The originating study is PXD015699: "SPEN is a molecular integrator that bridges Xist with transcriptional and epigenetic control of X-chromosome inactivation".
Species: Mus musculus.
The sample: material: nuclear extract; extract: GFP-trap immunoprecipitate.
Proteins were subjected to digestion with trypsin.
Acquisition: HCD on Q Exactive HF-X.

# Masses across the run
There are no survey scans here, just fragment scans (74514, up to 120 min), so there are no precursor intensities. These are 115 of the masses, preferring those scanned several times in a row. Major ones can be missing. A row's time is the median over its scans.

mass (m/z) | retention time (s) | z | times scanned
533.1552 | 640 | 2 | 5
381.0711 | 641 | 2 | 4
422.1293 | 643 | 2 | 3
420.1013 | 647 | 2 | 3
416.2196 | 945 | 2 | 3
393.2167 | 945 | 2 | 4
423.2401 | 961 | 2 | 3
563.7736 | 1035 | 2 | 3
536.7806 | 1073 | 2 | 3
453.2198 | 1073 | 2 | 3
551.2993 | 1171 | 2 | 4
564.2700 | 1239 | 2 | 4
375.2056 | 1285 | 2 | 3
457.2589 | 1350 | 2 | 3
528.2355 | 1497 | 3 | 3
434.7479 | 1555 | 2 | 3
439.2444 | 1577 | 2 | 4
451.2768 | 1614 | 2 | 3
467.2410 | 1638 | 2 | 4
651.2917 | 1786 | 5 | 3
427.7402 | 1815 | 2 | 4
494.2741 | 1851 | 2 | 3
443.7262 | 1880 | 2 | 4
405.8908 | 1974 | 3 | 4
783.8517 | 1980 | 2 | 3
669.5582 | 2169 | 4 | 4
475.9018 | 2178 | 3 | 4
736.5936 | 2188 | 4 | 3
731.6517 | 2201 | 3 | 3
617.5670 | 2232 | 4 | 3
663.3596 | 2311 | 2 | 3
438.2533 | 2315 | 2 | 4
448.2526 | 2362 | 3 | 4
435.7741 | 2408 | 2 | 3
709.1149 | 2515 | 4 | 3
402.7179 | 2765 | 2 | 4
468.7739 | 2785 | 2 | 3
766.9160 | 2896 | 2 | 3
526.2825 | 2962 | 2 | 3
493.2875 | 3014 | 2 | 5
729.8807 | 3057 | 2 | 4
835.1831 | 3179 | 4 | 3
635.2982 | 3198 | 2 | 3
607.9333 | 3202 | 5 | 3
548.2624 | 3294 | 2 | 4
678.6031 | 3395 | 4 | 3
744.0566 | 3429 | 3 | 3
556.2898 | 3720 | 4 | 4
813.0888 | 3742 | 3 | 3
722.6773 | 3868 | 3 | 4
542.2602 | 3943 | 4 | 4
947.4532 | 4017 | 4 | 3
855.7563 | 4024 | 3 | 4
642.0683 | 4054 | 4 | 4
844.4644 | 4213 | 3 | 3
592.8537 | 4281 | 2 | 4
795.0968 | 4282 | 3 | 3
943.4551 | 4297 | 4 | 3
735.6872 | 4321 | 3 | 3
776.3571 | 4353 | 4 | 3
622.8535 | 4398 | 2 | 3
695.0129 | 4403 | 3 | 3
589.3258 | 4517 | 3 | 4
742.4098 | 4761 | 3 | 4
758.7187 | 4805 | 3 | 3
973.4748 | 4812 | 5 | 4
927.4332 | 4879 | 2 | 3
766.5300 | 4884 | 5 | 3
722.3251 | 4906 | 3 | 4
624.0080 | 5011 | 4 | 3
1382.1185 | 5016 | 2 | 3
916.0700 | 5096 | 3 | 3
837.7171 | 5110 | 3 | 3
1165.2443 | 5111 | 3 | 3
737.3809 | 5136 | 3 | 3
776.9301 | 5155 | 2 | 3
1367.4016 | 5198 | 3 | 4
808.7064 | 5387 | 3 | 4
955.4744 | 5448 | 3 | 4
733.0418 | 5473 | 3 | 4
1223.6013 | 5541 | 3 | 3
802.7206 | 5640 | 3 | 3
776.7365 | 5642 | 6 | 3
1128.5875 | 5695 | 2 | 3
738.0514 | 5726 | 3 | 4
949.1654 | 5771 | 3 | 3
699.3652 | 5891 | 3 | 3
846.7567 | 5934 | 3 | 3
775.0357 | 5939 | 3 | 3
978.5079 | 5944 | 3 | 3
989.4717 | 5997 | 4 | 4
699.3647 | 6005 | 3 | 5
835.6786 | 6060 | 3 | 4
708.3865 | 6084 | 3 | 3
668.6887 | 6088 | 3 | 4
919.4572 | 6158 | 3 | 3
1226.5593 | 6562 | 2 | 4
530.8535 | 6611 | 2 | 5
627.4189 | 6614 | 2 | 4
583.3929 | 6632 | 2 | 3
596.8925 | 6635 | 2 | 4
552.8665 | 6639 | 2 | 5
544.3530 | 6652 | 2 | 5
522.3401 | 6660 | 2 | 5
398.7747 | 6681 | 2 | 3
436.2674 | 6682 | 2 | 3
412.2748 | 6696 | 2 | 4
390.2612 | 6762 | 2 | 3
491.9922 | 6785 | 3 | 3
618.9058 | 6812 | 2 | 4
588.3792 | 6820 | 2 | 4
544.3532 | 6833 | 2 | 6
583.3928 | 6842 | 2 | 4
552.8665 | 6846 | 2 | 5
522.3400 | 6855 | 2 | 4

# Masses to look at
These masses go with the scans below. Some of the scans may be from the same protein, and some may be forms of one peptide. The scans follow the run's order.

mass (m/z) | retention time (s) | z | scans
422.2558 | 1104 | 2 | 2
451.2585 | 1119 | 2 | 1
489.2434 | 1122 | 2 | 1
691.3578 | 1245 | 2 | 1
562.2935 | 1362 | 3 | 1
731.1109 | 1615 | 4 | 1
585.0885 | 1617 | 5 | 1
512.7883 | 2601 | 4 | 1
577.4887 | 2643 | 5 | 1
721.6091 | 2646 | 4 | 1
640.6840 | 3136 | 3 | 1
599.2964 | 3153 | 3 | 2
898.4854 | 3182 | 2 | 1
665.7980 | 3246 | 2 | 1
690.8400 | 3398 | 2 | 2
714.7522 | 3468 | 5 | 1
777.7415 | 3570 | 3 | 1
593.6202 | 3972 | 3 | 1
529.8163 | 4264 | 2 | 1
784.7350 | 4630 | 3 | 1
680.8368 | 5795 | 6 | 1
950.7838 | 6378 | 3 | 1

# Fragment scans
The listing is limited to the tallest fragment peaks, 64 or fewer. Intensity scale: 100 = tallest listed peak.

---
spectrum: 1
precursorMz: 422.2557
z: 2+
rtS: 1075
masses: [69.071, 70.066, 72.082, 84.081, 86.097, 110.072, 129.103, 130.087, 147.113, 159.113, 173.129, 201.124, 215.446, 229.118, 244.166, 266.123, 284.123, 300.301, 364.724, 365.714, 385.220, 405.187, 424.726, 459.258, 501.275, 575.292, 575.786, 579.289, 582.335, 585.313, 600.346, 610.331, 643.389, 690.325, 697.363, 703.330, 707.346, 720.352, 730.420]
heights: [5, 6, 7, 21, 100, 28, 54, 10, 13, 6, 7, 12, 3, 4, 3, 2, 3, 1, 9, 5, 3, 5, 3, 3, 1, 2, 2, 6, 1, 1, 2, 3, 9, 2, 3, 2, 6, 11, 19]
Leading candidate: ISGSRVPK
Match confidence: 99%
Source protein: Zinc finger protein 592 (Znf592, Q8BHZ4)
Fragment assignments:
imm. P: 70.066
imm. V: 72.082
imm. K-NH3: 84.081
imm. L/I: 86.097
y1-H2O: 129.103
y1-NH3: 130.087
y1: 147.113
a2: 173.129
b2: 201.124
y2: 244.166
y7(2+): 365.714
b5: 501.275
b6-H2O: 582.335
b6: 600.346
y6: 643.389
y7: 730.420

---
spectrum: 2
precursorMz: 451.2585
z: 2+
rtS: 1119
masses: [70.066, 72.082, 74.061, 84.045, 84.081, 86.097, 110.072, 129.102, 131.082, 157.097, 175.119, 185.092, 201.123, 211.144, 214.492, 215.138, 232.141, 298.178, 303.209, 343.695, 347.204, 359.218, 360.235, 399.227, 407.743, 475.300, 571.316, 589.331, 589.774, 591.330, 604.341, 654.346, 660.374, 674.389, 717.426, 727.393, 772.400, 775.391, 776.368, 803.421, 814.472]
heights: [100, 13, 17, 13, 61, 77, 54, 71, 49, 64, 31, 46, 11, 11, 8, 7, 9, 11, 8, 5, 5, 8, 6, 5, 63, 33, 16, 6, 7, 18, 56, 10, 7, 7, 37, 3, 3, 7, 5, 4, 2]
Leading candidate: SPLEATRK
Match confidence: 99%
Source protein: Zinc finger protein 592 (Znf592, Q8BHZ4)
Fragment assignments:
imm. P: 70.066
imm. T: 74.061
imm. E-H2O: 84.045
imm. K-NH3: 84.081
imm. L/I: 86.097
y1-H2O: 129.102
a2: 157.097
b2: 185.092
PL internal: 211.144
b3: 298.178
y6(2+): 359.218
y7-NH3(2+): 399.227
y7(2+): 407.743
y4: 475.300
y5: 604.341
y6: 717.426
y7: 814.472

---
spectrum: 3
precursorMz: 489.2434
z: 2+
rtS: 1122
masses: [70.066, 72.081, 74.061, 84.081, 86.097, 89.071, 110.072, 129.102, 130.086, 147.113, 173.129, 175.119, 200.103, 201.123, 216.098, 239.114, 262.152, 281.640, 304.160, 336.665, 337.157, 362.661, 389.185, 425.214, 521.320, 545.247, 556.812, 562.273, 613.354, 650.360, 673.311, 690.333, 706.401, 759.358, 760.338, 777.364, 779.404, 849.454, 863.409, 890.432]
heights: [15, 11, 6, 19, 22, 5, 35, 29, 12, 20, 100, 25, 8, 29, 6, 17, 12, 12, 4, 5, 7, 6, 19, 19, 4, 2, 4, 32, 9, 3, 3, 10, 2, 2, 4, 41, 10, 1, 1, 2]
Leading candidate: SLSQHYSR
Match confidence: 99%
Source protein: Zinc finger protein 592 (Znf592, Q8BHZ4)
Fragment assignments:
imm. L/I: 86.097
imm. H: 110.072
a2: 173.129
y1: 175.119
b2: 201.123
SQ internal: 216.098
y2: 262.152
y4(2+): 281.640
y5-H2O(2+): 336.665
y5-NH3(2+): 337.157
y6(2+): 389.185
y3: 425.214
y4-NH3: 545.247
y4: 562.273
y5-NH3: 673.311
y5: 690.333
y6-H2O: 759.358
y6-NH3: 760.338
y6: 777.364

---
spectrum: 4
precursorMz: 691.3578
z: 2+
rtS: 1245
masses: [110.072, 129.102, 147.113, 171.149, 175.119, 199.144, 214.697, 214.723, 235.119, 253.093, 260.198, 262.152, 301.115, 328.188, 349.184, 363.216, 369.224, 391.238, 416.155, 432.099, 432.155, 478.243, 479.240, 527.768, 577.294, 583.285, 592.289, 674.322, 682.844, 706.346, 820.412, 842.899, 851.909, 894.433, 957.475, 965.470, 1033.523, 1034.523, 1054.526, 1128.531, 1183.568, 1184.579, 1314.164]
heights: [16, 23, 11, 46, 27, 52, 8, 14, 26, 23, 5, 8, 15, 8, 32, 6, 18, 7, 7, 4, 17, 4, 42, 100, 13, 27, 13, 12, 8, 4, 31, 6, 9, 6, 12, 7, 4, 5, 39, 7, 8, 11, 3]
Leading candidate: VVEPHKDLDSSR
Match confidence: 99%
Source protein: Zinc finger protein 592 (Znf592, Q8BHZ4)
Fragment assignments:
imm. H: 110.072
a2: 171.149
y1: 175.119
b2: 199.144
PH internal: 235.119
y2: 262.152
b3: 328.188
y3: 349.184
PHK internal: 363.216
PHKD internal: 478.243
y8(2+): 479.240
y9(2+): 527.768
y5: 577.294
y10-H2O(2+): 583.285
y10(2+): 592.289
precursor-NH3(2+): 682.844
y7: 820.412
y8: 957.475
b9: 1033.523
b9 iso1: 1034.523
y9: 1054.526
y10: 1183.568
y10 iso1: 1184.579

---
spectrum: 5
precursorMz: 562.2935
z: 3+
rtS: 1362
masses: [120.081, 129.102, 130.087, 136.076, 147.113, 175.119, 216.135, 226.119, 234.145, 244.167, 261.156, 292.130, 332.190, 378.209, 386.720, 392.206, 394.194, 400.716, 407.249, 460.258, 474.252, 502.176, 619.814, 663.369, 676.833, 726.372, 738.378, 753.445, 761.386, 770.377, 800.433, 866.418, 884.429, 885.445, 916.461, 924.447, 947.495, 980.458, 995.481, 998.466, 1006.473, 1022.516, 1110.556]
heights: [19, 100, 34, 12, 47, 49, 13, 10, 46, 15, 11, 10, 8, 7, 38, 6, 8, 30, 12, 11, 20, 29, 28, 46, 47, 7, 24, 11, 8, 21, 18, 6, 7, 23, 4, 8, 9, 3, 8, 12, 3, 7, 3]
Leading candidate: RHIQQHFYQNVSK
Match confidence: 99%
Source protein: Zinc finger protein 592 (Znf592, Q8BHZ4)
Fragment assignments:
imm. F: 120.081
y1-H2O: 129.102
y1-NH3: 130.087
imm. Y: 136.076
y1: 147.113
y2-H2O: 216.135
y2: 234.145
YQ internal: 292.130
b5(2+): 332.190
b6-NH3(2+): 392.206
b6(2+): 400.716
b3: 407.249
b7(2+): 474.252
b9(2+): 619.814
b5: 663.369
b10(2+): 676.833
b11(2+): 726.372
y6: 738.378
b6: 800.433
y7: 885.445
b7: 947.495
y8: 1022.516
b8: 1110.556

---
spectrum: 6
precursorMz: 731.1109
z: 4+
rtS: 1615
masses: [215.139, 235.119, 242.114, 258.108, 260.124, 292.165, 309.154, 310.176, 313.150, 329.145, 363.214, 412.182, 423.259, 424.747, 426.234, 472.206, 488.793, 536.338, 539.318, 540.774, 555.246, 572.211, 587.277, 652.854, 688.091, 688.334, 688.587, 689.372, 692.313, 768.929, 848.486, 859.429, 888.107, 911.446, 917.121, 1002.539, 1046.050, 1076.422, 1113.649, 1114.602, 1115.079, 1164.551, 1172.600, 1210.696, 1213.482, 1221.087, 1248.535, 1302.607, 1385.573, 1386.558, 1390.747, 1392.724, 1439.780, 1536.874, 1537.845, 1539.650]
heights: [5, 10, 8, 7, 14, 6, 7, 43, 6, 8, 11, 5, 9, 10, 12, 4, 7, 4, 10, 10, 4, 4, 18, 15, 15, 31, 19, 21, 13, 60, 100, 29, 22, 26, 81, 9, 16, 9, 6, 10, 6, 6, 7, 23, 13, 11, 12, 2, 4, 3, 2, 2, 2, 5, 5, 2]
Leading candidate: TASSTMDHSTTQHPTQPHKPSQLIYK
Match confidence: 99%
Source protein: Zinc finger protein 592 (Znf592, Q8BHZ4)
Fragment assignments:
HP internal: 235.119
b3-H2O: 242.114
b3: 260.124
y2-H2O: 292.165
y2: 310.176
PSQ internal: 313.150
b4-H2O: 329.145
PHK internal: 363.214
y3: 423.259
y7(2+): 424.747
PSQL internal: 426.234
y8(2+): 488.793
y4: 536.338
PSQLI internal: 539.318
y24(4+): 688.091
PTQPHK internal: 689.372
y13(2+): 768.929
y7: 848.486
y23(3+): 888.107
y24(3+): 917.121
y17(2+): 1002.539
y18(2+): 1046.050
y9: 1113.649
y10: 1210.696
b13: 1385.573
y12: 1439.780
y13: 1536.874

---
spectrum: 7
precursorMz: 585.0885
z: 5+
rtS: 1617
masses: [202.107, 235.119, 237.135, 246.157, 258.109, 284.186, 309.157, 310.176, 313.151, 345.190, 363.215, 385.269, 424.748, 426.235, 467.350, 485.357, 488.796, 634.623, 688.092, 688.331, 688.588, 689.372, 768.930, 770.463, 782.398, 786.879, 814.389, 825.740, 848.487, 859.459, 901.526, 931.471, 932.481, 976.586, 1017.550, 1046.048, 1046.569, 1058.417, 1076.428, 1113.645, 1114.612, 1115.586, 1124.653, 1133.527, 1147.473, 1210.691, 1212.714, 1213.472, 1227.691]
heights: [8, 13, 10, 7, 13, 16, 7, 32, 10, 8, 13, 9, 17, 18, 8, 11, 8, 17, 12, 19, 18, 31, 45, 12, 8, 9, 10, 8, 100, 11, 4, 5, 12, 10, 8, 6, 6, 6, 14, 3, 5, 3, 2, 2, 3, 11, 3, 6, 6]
Same neutral mass as scan 6, in a different charge state and at about the same time. Shared peaks include scan 6's y2, y7, y7(2+), y8(2+), y9, y10, y13(2+) and y18(2+).
Leading candidate: TASSTMDHSTTQHPTQPHKPSQLIYK
Match confidence: 90%
Source protein: Zinc finger protein 592 (Znf592, Q8BHZ4)
Fragment assignments:
y2: 310.176
PSQ internal: 313.151
PHK internal: 363.215
y7(2+): 424.748
PSQL internal: 426.235
y8(2+): 488.796
PTQPHK internal: 689.372
y13(2+): 768.930
y7: 848.487
y8: 976.586
y18(2+): 1046.048
y9: 1113.645
y10: 1210.691

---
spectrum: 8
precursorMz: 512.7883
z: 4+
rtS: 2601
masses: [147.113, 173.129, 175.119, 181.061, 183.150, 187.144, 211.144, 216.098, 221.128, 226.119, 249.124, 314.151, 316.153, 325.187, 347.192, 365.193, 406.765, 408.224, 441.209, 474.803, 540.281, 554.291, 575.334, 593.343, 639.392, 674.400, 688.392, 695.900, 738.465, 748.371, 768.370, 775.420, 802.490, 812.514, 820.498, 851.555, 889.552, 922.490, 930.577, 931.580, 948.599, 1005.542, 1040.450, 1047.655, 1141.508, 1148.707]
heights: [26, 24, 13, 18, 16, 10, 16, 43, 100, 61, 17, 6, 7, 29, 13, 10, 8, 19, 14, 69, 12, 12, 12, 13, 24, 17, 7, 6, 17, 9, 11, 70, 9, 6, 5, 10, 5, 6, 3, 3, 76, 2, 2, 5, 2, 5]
Leading candidate: SQPQVTQMTVPLVHQVKK
Match confidence: 99%
Source protein: Zinc finger protein 592 (Znf592, Q8BHZ4)
Fragment assignments:
y1: 147.113
b2: 216.098
PQV internal: 325.187
VHQ internal: 365.193
b4: 441.209
y8(2+): 474.803
b5: 540.281
PQVTQ internal: 554.291
PLVHQ internal: 575.334
y5: 639.392
PLVHQV internal: 674.400
y12-NH3(2+): 695.900
y6: 738.465
y7: 851.555
y8-NH3: 931.580
y8: 948.599
y9: 1047.655
y10: 1148.707
Probably co-isolated: TFSEVLAEK [z=2] - b2 249.124, y3 347.192, y6 688.392, y7 775.420, y8 922.490

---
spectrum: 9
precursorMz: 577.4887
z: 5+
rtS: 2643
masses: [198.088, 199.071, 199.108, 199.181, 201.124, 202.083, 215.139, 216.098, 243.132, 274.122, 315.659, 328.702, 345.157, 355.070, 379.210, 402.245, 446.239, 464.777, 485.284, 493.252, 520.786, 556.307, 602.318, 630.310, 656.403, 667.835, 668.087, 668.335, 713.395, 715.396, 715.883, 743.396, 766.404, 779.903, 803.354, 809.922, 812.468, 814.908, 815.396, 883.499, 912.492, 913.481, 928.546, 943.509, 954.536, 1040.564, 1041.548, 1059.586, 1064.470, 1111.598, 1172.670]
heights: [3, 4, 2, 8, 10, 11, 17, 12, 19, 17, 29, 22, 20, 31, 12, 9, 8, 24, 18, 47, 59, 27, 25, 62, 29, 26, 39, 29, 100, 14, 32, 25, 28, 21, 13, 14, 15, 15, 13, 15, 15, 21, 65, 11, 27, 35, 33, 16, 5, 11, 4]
Leading candidate: NTSRQESFEAEKDHIAPSLLHNGFR
Match confidence: 90%
Source protein: Zinc finger protein 592 (Znf592, Q8BHZ4)
Fragment assignments:
b2-H2O: 198.088
b2-NH3: 199.071
b2: 216.098
y5(2+): 315.659
y3: 379.210
y4: 493.252
y9(2+): 520.786
y10(2+): 556.307
y16(3+): 602.318
y5: 630.310
y6: 743.396
y8: 943.509
y9: 1040.564
y10: 1111.598

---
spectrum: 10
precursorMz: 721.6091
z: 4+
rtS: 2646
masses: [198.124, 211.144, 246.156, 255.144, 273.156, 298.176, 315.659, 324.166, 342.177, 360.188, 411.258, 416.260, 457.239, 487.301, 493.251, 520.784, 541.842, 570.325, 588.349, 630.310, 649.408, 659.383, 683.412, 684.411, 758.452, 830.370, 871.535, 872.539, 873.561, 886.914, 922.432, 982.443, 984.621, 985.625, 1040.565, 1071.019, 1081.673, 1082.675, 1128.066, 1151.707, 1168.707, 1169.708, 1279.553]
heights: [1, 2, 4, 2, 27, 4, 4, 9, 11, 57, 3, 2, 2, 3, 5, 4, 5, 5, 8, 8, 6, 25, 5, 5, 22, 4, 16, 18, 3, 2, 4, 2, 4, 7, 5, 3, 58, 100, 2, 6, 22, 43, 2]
The same neutral mass as scan 9, at another charge and at about the same time. Shared peaks include scan 9's y4, y5, y5(2+), y9 and y9(2+).
Leading candidate: NTSRQESFEAEKDHIAPSLLHNGFR
Match confidence: 90%
Source protein: Zinc finger protein 592 (Znf592, Q8BHZ4)
Fragment assignments:
y5(2+): 315.659
y4: 493.251
y9(2+): 520.784
y5: 630.310
b14(2+): 830.370
b15(2+): 886.914
b16(2+): 922.432
y9: 1040.565
b19(2+): 1071.019
b11: 1279.553
Probably co-isolated: SGKSPILVATAVAAR [z=2] - y2 246.156, b3 273.156, b4 360.188, y4 416.260, b5 457.239, y5 487.301, b6 570.325, y6 588.349, y7 659.383, b7 683.412, y8 758.452, y9 871.535, y10 984.621, y11 1081.673, y12 1168.707

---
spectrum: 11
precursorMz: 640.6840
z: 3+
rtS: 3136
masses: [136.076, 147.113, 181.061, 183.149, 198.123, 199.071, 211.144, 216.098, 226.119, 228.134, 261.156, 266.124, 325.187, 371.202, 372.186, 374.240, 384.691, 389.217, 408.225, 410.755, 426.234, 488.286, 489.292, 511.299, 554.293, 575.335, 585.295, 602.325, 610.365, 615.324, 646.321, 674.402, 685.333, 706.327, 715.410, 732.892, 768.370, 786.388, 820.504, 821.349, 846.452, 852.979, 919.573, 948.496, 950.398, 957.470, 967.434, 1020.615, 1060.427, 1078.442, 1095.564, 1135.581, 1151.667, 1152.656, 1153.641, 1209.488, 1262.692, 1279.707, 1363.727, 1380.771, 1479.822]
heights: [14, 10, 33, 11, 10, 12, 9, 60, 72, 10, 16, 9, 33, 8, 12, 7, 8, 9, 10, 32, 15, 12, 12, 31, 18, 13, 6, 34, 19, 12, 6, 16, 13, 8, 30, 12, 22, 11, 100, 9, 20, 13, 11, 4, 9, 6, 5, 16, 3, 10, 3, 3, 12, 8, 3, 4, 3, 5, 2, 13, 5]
Against scan 8, the neutral mass is about 128.09 Da lighter. Recurring here: that scan's b2 and y1. Moved by the same mass, divided by the ion's charge: scan 8's y5 to 511.299 (y4 here), y6 to 610.365 (y5 here), y8 to 820.504 (y7 here), y8(2+) to 410.755 (y7(2+) here), y9 to 919.573 (y8 here).
Leading candidate: SQPQVTQMTVPLVHQVK
Match confidence: 99%
Source protein: Zinc finger protein 592 (Znf592, Q8BHZ4)
Fragment assignments:
y1: 147.113
b2-NH3: 199.071
b2: 216.098
PQV internal: 325.187
y3: 374.240
y7(2+): 410.755
PQVT internal: 426.234
y4: 511.299
PQVTQ internal: 554.293
y5: 610.365
PLVHQV internal: 674.402
PQVTQM internal: 685.333
y7: 820.504
y15(2+): 852.979
y8: 919.573
y9: 1020.615
y10: 1151.667
y11-NH3: 1262.692
y11: 1279.707
y12-NH3: 1363.727
y12: 1380.771
y13: 1479.822

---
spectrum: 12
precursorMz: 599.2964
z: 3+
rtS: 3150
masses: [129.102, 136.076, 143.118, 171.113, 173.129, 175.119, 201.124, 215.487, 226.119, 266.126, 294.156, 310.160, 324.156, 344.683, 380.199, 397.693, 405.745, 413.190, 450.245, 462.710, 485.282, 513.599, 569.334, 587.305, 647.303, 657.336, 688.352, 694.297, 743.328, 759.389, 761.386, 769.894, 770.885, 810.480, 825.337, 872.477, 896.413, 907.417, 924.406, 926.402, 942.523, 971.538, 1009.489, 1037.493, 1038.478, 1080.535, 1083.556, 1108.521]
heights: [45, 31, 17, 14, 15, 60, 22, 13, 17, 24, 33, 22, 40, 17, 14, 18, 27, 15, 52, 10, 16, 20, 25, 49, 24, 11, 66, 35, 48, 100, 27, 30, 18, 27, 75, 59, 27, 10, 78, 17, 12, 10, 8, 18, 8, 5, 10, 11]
Leading candidate: QMRDYMVLATHFQR
Match confidence: 99%
Source protein: Zinc finger protein 592 (Znf592, Q8BHZ4)
Fragment assignments:
imm. Y: 136.076
y1: 175.119
y4(2+): 294.156
y5(2+): 344.683
y6(2+): 380.199
HFQ internal: 413.190
y3: 450.245
b7(2+): 462.710
y4: 587.305
y5: 688.352
b5: 694.297
y6: 759.389
b6: 825.337
y7: 872.477
a7: 896.413
b7: 924.406
y8: 971.538
a8: 1009.489
b8: 1037.493
a9: 1080.535
b9: 1108.521

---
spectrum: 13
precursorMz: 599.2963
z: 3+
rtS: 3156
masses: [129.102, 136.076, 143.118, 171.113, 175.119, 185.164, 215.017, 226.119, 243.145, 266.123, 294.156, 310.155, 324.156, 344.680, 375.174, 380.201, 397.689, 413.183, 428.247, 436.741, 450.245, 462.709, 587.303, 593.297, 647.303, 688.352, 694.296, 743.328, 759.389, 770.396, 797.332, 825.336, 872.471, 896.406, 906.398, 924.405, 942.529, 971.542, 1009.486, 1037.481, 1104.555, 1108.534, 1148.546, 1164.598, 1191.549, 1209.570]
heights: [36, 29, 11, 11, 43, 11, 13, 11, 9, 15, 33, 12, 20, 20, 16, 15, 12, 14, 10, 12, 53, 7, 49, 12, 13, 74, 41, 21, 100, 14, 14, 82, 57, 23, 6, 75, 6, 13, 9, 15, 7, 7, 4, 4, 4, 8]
Same precursor as scan 12 and at about the same time. Shared peaks include that scan's y4, y4(2+), y5, y5(2+), y6, y6(2+), y7 and y8.
Leading candidate: QMRDYMVLATHFQR
Match confidence: 99%
Source protein: Zinc finger protein 592 (Znf592, Q8BHZ4)
Fragment assignments:
imm. Y: 136.076
y1: 175.119
b4(2+): 266.123
y4(2+): 294.156
y5(2+): 344.680
y6(2+): 380.201
y7(2+): 436.741
y3: 450.245
b7(2+): 462.709
y4: 587.303
precursor-H2O(3+): 593.297
y5: 688.352
b5: 694.296
y6: 759.389
b6: 825.336
y7: 872.471
a7: 896.406
b7-H2O: 906.398
b7: 924.405
y8: 971.542
b8: 1037.481
b9: 1108.534
b10: 1209.570

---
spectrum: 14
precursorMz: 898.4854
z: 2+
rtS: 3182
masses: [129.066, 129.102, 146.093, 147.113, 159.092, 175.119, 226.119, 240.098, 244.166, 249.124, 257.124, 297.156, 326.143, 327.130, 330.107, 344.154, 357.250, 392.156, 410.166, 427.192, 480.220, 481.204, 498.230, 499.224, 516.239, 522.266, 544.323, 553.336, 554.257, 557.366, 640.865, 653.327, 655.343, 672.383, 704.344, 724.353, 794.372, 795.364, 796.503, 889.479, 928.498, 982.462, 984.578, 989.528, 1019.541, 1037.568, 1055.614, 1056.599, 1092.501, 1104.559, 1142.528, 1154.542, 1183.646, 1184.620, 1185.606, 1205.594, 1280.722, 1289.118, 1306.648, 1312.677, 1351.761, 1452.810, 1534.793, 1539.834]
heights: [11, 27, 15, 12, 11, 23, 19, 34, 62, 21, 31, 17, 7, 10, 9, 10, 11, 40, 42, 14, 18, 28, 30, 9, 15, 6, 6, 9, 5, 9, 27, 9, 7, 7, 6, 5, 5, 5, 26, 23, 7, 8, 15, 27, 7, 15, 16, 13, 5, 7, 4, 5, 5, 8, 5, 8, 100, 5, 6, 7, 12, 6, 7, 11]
Leading candidate: QQSTAPQASTPAASLLPK
Match confidence: 99%
Source protein: Zinc finger protein 592 (Znf592, Q8BHZ4)
Fragment assignments:
y1-H2O: 129.102
y1: 147.113
PQ internal: 226.119
b2-NH3: 240.098
y2: 244.166
b2: 257.124
APQ internal: 297.156
b3-H2O: 326.143
b3-NH3: 327.130
b3: 344.154
y3: 357.250
b4-H2O: 427.192
b5-H2O: 498.230
b5: 516.239
PAASLL internal: 553.336
y5: 557.366
y13(2+): 640.865
b8-H2O: 794.372
b8-NH3: 795.364
y8: 796.503
precursor-H2O(2+): 889.479
b10-H2O: 982.462
y10: 984.578
y11: 1055.614
y13: 1280.722
y14: 1351.761
y15: 1452.810
b16-H2O: 1534.793
y16: 1539.834
Probably co-isolated: SSHIEVSQASQLLQQQQQQQQLR [z=3] - y1 175.119, y4 544.323, b5 554.257, b6 653.327, y5 672.383, y7 928.498, b11 1154.542, y9 1184.620, y10 1312.677

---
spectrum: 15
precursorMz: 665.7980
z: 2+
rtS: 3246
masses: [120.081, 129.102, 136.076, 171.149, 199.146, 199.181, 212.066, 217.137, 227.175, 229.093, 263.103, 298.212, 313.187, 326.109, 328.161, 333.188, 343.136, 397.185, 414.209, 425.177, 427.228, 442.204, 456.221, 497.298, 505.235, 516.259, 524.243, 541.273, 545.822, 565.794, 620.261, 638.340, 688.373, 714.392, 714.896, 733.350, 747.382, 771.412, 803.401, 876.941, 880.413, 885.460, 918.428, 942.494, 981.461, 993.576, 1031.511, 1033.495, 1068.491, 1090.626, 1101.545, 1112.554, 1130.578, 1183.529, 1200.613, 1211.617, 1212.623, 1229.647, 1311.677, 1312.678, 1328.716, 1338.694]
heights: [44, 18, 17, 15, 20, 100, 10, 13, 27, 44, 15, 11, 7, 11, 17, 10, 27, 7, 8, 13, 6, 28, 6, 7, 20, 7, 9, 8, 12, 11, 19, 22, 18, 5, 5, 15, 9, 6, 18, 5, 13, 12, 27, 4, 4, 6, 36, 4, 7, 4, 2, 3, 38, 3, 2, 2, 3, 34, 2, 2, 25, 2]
Leading candidate: FDSTFIN(deam)GDSAR
Match confidence: 98%
Source protein: Zinc finger protein 592 (Znf592, Q8BHZ4)
Fragment assignments:
imm. F: 120.081
b2: 263.103
y3: 333.188
y5: 505.235
y6: 620.261
y7: 733.350
y8: 880.413
y9: 981.461
y10: 1068.491
y11: 1183.529

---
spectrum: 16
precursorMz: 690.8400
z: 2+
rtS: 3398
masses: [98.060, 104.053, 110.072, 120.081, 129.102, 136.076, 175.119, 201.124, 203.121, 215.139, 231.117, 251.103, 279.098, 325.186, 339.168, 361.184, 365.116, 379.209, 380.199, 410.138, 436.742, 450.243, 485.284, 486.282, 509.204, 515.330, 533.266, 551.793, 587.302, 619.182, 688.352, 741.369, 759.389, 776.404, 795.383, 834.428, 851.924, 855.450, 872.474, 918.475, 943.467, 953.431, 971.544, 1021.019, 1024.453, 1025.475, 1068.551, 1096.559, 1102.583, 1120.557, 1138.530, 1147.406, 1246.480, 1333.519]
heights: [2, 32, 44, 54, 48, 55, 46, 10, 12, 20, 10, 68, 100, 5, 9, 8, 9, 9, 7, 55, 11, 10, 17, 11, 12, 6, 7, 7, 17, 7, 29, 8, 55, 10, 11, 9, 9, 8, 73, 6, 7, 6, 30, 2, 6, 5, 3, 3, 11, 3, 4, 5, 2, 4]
Relative to scan 13, the neutral mass is about 415.20 Da lighter. Recurring here: scan 13's y3, y4, y5, y6, y6(2+), y7, y7(2+) and y8. Shifted by that mass: that scan's b5 to 279.098 (b2 here), b6 to 410.138 (b3 here), b7 to 509.204 (b4 here).
Leading candidate: DYMVLATHFQR
Match confidence: 99%
Source protein: Zinc finger protein 592 (Znf592, Q8BHZ4)
Fragment assignments:
imm. M: 104.053
imm. H: 110.072
imm. F: 120.081
imm. Y: 136.076
y1: 175.119
MV-CO internal: 203.121
MV internal: 231.117
a2: 251.103
b2: 279.098
y6(2+): 380.199
b3: 410.138
y7(2+): 436.742
y3: 450.243
b4: 509.204
y9(2+): 551.793
y4: 587.302
y5: 688.352
y6: 759.389
y7-NH3: 855.450
y7: 872.474
y8: 971.544
y9: 1102.583

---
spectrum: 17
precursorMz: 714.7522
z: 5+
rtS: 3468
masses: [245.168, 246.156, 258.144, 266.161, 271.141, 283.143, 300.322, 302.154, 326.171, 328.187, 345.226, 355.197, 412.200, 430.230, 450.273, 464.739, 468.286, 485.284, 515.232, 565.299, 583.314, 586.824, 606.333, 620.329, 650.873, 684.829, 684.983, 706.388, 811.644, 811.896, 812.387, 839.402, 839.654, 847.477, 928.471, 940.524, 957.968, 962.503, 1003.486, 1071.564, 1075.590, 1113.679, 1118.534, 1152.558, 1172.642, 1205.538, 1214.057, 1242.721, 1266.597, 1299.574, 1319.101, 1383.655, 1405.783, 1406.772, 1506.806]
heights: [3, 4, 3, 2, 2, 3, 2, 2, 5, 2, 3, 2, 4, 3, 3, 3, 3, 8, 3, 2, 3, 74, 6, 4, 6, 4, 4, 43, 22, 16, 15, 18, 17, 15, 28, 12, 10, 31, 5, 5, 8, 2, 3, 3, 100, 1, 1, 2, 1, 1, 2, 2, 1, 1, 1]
Leading candidate: VVEPHKDLDSSRFFGEALEFNSHPSNSIGEPK
Match confidence: 60%
Next best: another sequence or form (prob. 40%)
Source protein: Zinc finger protein 592 (Znf592, Q8BHZ4), if the peptide is right
Fragment assignments:
b3: 328.187
y3-H2O: 355.197
y4: 430.230
y9(2+): 464.739
y9: 928.471
b17(2+): 957.968
y27(3+): 1003.486
y11: 1152.558
y12: 1266.597
Probably co-isolated: EKPIDLQNFGLR [z=2] - b2 258.144, y3 345.226, y5 606.333, y7 847.477, y8 962.503, y9 1075.590, y10 1172.642

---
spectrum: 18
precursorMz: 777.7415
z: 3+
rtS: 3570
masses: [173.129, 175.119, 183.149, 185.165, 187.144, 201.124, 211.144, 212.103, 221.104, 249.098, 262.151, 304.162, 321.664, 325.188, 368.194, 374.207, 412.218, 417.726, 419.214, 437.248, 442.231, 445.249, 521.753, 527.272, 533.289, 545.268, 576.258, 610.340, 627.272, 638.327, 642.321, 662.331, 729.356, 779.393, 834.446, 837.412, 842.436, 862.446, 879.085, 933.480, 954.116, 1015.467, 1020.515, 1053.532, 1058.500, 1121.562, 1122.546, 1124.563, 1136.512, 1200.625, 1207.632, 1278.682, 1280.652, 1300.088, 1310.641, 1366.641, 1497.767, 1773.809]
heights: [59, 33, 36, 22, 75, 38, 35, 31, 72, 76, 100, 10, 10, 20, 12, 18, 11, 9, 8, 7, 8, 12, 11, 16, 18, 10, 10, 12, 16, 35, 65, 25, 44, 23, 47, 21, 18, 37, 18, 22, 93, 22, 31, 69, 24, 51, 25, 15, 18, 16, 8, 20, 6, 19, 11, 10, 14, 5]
Leading candidate: VLHSSNPVPLYAPNLSPPADSR
Match confidence: 99%
Source protein: Zinc finger protein 592 (Znf592, Q8BHZ4)
Fragment assignments:
y1: 175.119
a2: 185.165
y2: 262.151
y6(2+): 321.664
PNL internal: 325.188
b7(2+): 368.194
PLY internal: 374.207
PNLS internal: 412.218
b8(2+): 417.726
b4: 437.248
y10(2+): 527.272
y5: 545.268
b6: 638.327
y6: 642.321
y7: 729.356
b8: 834.446
y8: 842.436
y10: 1053.532
y11: 1124.563
b12: 1278.682
y14: 1497.767

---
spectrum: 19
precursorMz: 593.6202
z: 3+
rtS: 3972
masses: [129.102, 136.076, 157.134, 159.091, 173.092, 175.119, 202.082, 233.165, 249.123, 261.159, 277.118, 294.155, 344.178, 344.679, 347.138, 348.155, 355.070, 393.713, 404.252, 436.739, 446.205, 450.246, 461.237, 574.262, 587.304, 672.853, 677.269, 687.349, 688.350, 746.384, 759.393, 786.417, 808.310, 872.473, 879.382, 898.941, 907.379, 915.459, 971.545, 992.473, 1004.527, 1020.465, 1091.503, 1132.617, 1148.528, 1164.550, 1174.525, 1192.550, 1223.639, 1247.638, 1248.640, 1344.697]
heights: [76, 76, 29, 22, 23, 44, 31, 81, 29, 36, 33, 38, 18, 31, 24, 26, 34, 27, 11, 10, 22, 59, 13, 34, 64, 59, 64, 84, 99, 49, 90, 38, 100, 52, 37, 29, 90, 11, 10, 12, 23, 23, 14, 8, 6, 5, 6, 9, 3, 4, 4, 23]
Against scan 13, the neutral mass is about 17.03 Da lighter. The peaks in common include that scan's y4, y4(2+), y5, y5(2+), y6, y7, y7(2+) and y8. Moved by the same mass: scan 13's b5 to 677.269, b6 to 808.310, b7 to 907.379, b8 to 1020.465, b9 to 1091.503.
Leading candidate: (pyro)-QMRDYMVLATHFQR
Match confidence: 99%
Source protein: Zinc finger protein 592 (Znf592, Q8BHZ4)
Fragment assignments:
imm. Y: 136.076
AT internal: 173.092
y1: 175.119
y4(2+): 294.155
y5(2+): 344.679
y7(2+): 436.739
y3: 450.246
y4: 587.304
b5: 677.269
y5: 688.350
y6: 759.393
b6: 808.310
y7: 872.473
a7: 879.382
b7: 907.379
y8: 971.545
a8: 992.473
b8: 1020.465
b9: 1091.503
a10: 1164.550
b10-H2O: 1174.525
b10: 1192.550
y10-H2O: 1247.638
y10-H2O iso1: 1248.640

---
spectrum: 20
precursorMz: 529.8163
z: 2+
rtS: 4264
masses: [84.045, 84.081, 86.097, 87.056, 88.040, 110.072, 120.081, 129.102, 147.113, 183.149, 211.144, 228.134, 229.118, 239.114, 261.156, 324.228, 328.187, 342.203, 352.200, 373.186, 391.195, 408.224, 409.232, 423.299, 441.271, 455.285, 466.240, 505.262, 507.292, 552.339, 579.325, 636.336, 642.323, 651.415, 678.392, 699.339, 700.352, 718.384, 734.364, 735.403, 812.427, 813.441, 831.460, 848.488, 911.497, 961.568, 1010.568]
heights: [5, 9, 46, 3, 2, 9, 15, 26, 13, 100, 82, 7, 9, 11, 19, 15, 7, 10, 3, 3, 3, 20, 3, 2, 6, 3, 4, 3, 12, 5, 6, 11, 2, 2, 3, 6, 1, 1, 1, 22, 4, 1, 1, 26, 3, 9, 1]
Leading candidate: PLIVEVFNK
Match confidence: 99%
Source protein: Zinc finger protein 592 (Znf592, Q8BHZ4)
Fragment assignments:
imm. E-H2O: 84.045
imm. K-NH3: 84.081
imm. L/I: 86.097
imm. N: 87.056
imm. F: 120.081
y1-H2O: 129.102
y1: 147.113
a2: 183.149
b2: 211.144
VE internal: 229.118
y2: 261.156
b3: 324.228
VEV internal: 328.187
IVE internal: 342.203
y3-NH3: 391.195
y3: 408.224
b4: 423.299
IVEV internal: 441.271
LIVE internal: 455.285
y4: 507.292
b5: 552.339
y5: 636.336
y6-NH3: 718.384
y6: 735.403
y7-NH3: 831.460
y7: 848.488
y8: 961.568

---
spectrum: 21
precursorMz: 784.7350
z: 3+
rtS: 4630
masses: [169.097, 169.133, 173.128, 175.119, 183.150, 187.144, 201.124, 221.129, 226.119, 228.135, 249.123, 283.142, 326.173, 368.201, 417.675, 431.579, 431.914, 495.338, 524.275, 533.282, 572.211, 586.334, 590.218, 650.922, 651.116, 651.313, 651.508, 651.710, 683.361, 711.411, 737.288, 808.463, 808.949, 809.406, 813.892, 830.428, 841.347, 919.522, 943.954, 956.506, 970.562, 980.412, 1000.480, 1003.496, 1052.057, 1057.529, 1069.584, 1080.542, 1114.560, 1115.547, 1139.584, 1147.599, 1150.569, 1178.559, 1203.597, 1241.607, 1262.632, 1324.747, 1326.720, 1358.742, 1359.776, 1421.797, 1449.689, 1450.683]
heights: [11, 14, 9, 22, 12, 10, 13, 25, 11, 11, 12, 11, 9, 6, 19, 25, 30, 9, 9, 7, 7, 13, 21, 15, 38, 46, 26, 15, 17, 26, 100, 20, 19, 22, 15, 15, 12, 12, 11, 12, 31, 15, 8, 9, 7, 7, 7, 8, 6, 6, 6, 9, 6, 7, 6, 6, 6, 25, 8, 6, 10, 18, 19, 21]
Leading candidate: HSDSYFPPPPGTVGGPVLEALSK
Match confidence: 90%
Source protein: Zinc finger protein 592 (Znf592, Q8BHZ4)
Fragment assignments:
y4-NH3(2+): 201.124
b7(2+): 417.675
b5-H2O: 572.211
b5: 590.218
y15(2+): 711.411
b6: 737.288
y17(2+): 808.463
y10: 970.562
b20(2+): 1003.496
y14: 1324.747
y15: 1421.797

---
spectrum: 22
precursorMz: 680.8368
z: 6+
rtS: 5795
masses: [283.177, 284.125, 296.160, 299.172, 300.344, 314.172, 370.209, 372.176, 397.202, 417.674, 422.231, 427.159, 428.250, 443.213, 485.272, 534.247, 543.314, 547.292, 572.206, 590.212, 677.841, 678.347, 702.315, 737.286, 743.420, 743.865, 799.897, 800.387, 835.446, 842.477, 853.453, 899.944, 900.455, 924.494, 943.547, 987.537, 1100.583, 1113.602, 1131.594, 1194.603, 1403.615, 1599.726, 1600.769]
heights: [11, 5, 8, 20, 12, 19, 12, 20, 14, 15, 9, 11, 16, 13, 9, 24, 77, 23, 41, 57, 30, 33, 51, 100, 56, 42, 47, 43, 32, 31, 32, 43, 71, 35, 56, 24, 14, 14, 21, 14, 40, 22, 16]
Against scan 21, the neutral mass is about 1727.79 Da heavier. Recurring here: scan 21's b5, b6 and b7(2+).
Leading candidate: HSDSYFPPPPGTVGGPVLEALSKFPVPELHMFDHFCK
Match confidence: 60%
Next best: another sequence or form (prob. 40%)
Source protein: Zinc finger protein 592 (Znf592, Q8BHZ4), if the peptide is right
Fragment assignments:
LEA-H2O internal: 296.160
LEA internal: 314.172
b7(2+): 417.674
b4: 427.159
y4: 534.247
b5-H2O: 572.206
b5: 590.212
precursor-H2O(6+): 677.841
y11(2+): 702.315
b6: 737.286
y13(2+): 800.387
y20(2+): 1194.603
y11: 1403.615
y13: 1599.726
Probably co-isolated: LEEALMADMLAHVEELAR [z=3] - b3 372.176, b4 443.213, y7 853.453, y8 924.494

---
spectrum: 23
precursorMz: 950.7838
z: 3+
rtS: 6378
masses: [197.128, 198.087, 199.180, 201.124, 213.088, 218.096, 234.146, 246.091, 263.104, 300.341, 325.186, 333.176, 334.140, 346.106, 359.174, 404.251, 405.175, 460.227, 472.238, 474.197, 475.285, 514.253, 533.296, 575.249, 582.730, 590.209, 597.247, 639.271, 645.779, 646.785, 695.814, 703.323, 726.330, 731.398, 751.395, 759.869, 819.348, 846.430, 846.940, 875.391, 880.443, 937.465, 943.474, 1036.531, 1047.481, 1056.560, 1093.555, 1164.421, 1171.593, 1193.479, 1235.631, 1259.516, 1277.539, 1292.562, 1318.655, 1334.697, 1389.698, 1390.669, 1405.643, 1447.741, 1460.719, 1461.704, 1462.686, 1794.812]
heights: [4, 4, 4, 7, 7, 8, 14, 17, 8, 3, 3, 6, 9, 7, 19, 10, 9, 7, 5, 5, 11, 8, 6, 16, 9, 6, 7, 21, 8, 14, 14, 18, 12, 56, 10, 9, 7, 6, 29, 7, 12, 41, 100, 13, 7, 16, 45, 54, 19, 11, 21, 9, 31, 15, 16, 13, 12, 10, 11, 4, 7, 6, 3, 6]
Leading candidate: (ac)-GDMKTPDFDDLLAAFDIPDPTSLDAK
Match confidence: 99%
Source protein: Zinc finger protein 592 (Znf592, Q8BHZ4)
Fragment assignments:
y2-NH3: 201.124
PD internal: 213.088
DF internal: 263.104
y3: 333.176
AFD internal: 334.140
b3: 346.106
AAFD internal: 405.175
y9(2+): 472.238
b4: 474.197
PTSLD internal: 514.253
y5: 533.296
b5: 575.249
b10(2+): 582.730
PDFDD internal: 590.209
b11(2+): 639.271
b12(2+): 695.814
y7: 731.398
y8: 846.430
y9: 943.474
y10: 1056.560
y11: 1171.593
b11-H2O: 1259.516
b11: 1277.539
y12: 1318.655
y13: 1389.698
y14: 1460.719
b16: 1794.812

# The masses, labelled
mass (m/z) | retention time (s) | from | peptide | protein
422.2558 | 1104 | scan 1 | ISGSRVPK | Znf592
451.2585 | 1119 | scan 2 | SPLEATRK | Znf592
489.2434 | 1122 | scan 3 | SLSQHYSR | Znf592
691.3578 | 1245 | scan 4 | VVEPHKDLDSSR | Znf592
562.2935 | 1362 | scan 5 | RHIQQHFYQNVSK | Znf592
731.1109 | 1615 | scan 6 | TASSTMDHSTTQHPTQPHKPSQLIYK | Znf592
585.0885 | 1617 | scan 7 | TASSTMDHSTTQHPTQPHKPSQLIYK | Znf592
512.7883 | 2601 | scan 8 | SQPQVTQMTVPLVHQVKK | Znf592
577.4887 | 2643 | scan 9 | NTSRQESFEAEKDHIAPSLLHNGFR | Znf592
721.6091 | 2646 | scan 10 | NTSRQESFEAEKDHIAPSLLHNGFR | Znf592
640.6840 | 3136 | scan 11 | SQPQVTQMTVPLVHQVK | Znf592
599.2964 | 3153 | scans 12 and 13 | QMRDYMVLATHFQR | Znf592
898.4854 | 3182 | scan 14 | QQSTAPQASTPAASLLPK | Znf592
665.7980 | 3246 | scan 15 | FDSTFIN(deam)GDSAR | Znf592
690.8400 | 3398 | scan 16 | DYMVLATHFQR | Znf592
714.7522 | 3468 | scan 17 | VVEPHKDLDSSRFFGEALEFNSHPSNSIGEPK (uncertain) | Znf592, if the peptide is right
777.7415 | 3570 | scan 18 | VLHSSNPVPLYAPNLSPPADSR | Znf592
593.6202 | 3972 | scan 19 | (pyro)-QMRDYMVLATHFQR | Znf592
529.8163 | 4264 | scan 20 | PLIVEVFNK | Znf592
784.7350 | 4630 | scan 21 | HSDSYFPPPPGTVGGPVLEALSK | Znf592
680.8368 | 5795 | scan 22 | HSDSYFPPPPGTVGGPVLEALSKFPVPELHMFDHFCK (uncertain) | Znf592, if the peptide is right
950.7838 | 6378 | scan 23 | (ac)-GDMKTPDFDDLLAAFDIPDPTSLDAK | Znf592

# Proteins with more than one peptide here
- Scans 1, 2, 3, 4, 5, 6, 7, 8, 9, 10, 11, 12, 13, 14, 15, 16, 18, 19, 20, 21 and 23: 17 peptides of Zinc finger protein 592 (Znf592, Q8BHZ4). These scans cover residues 2-27, 72-96, 110-121, 164-186, 223-234, 332-339, 465-472, 484-501, 529-546, 549-579, 601-608, 719-732, 838-863 and 874-886 of its 1262 residues. Scans 17 and 22 may belong here too.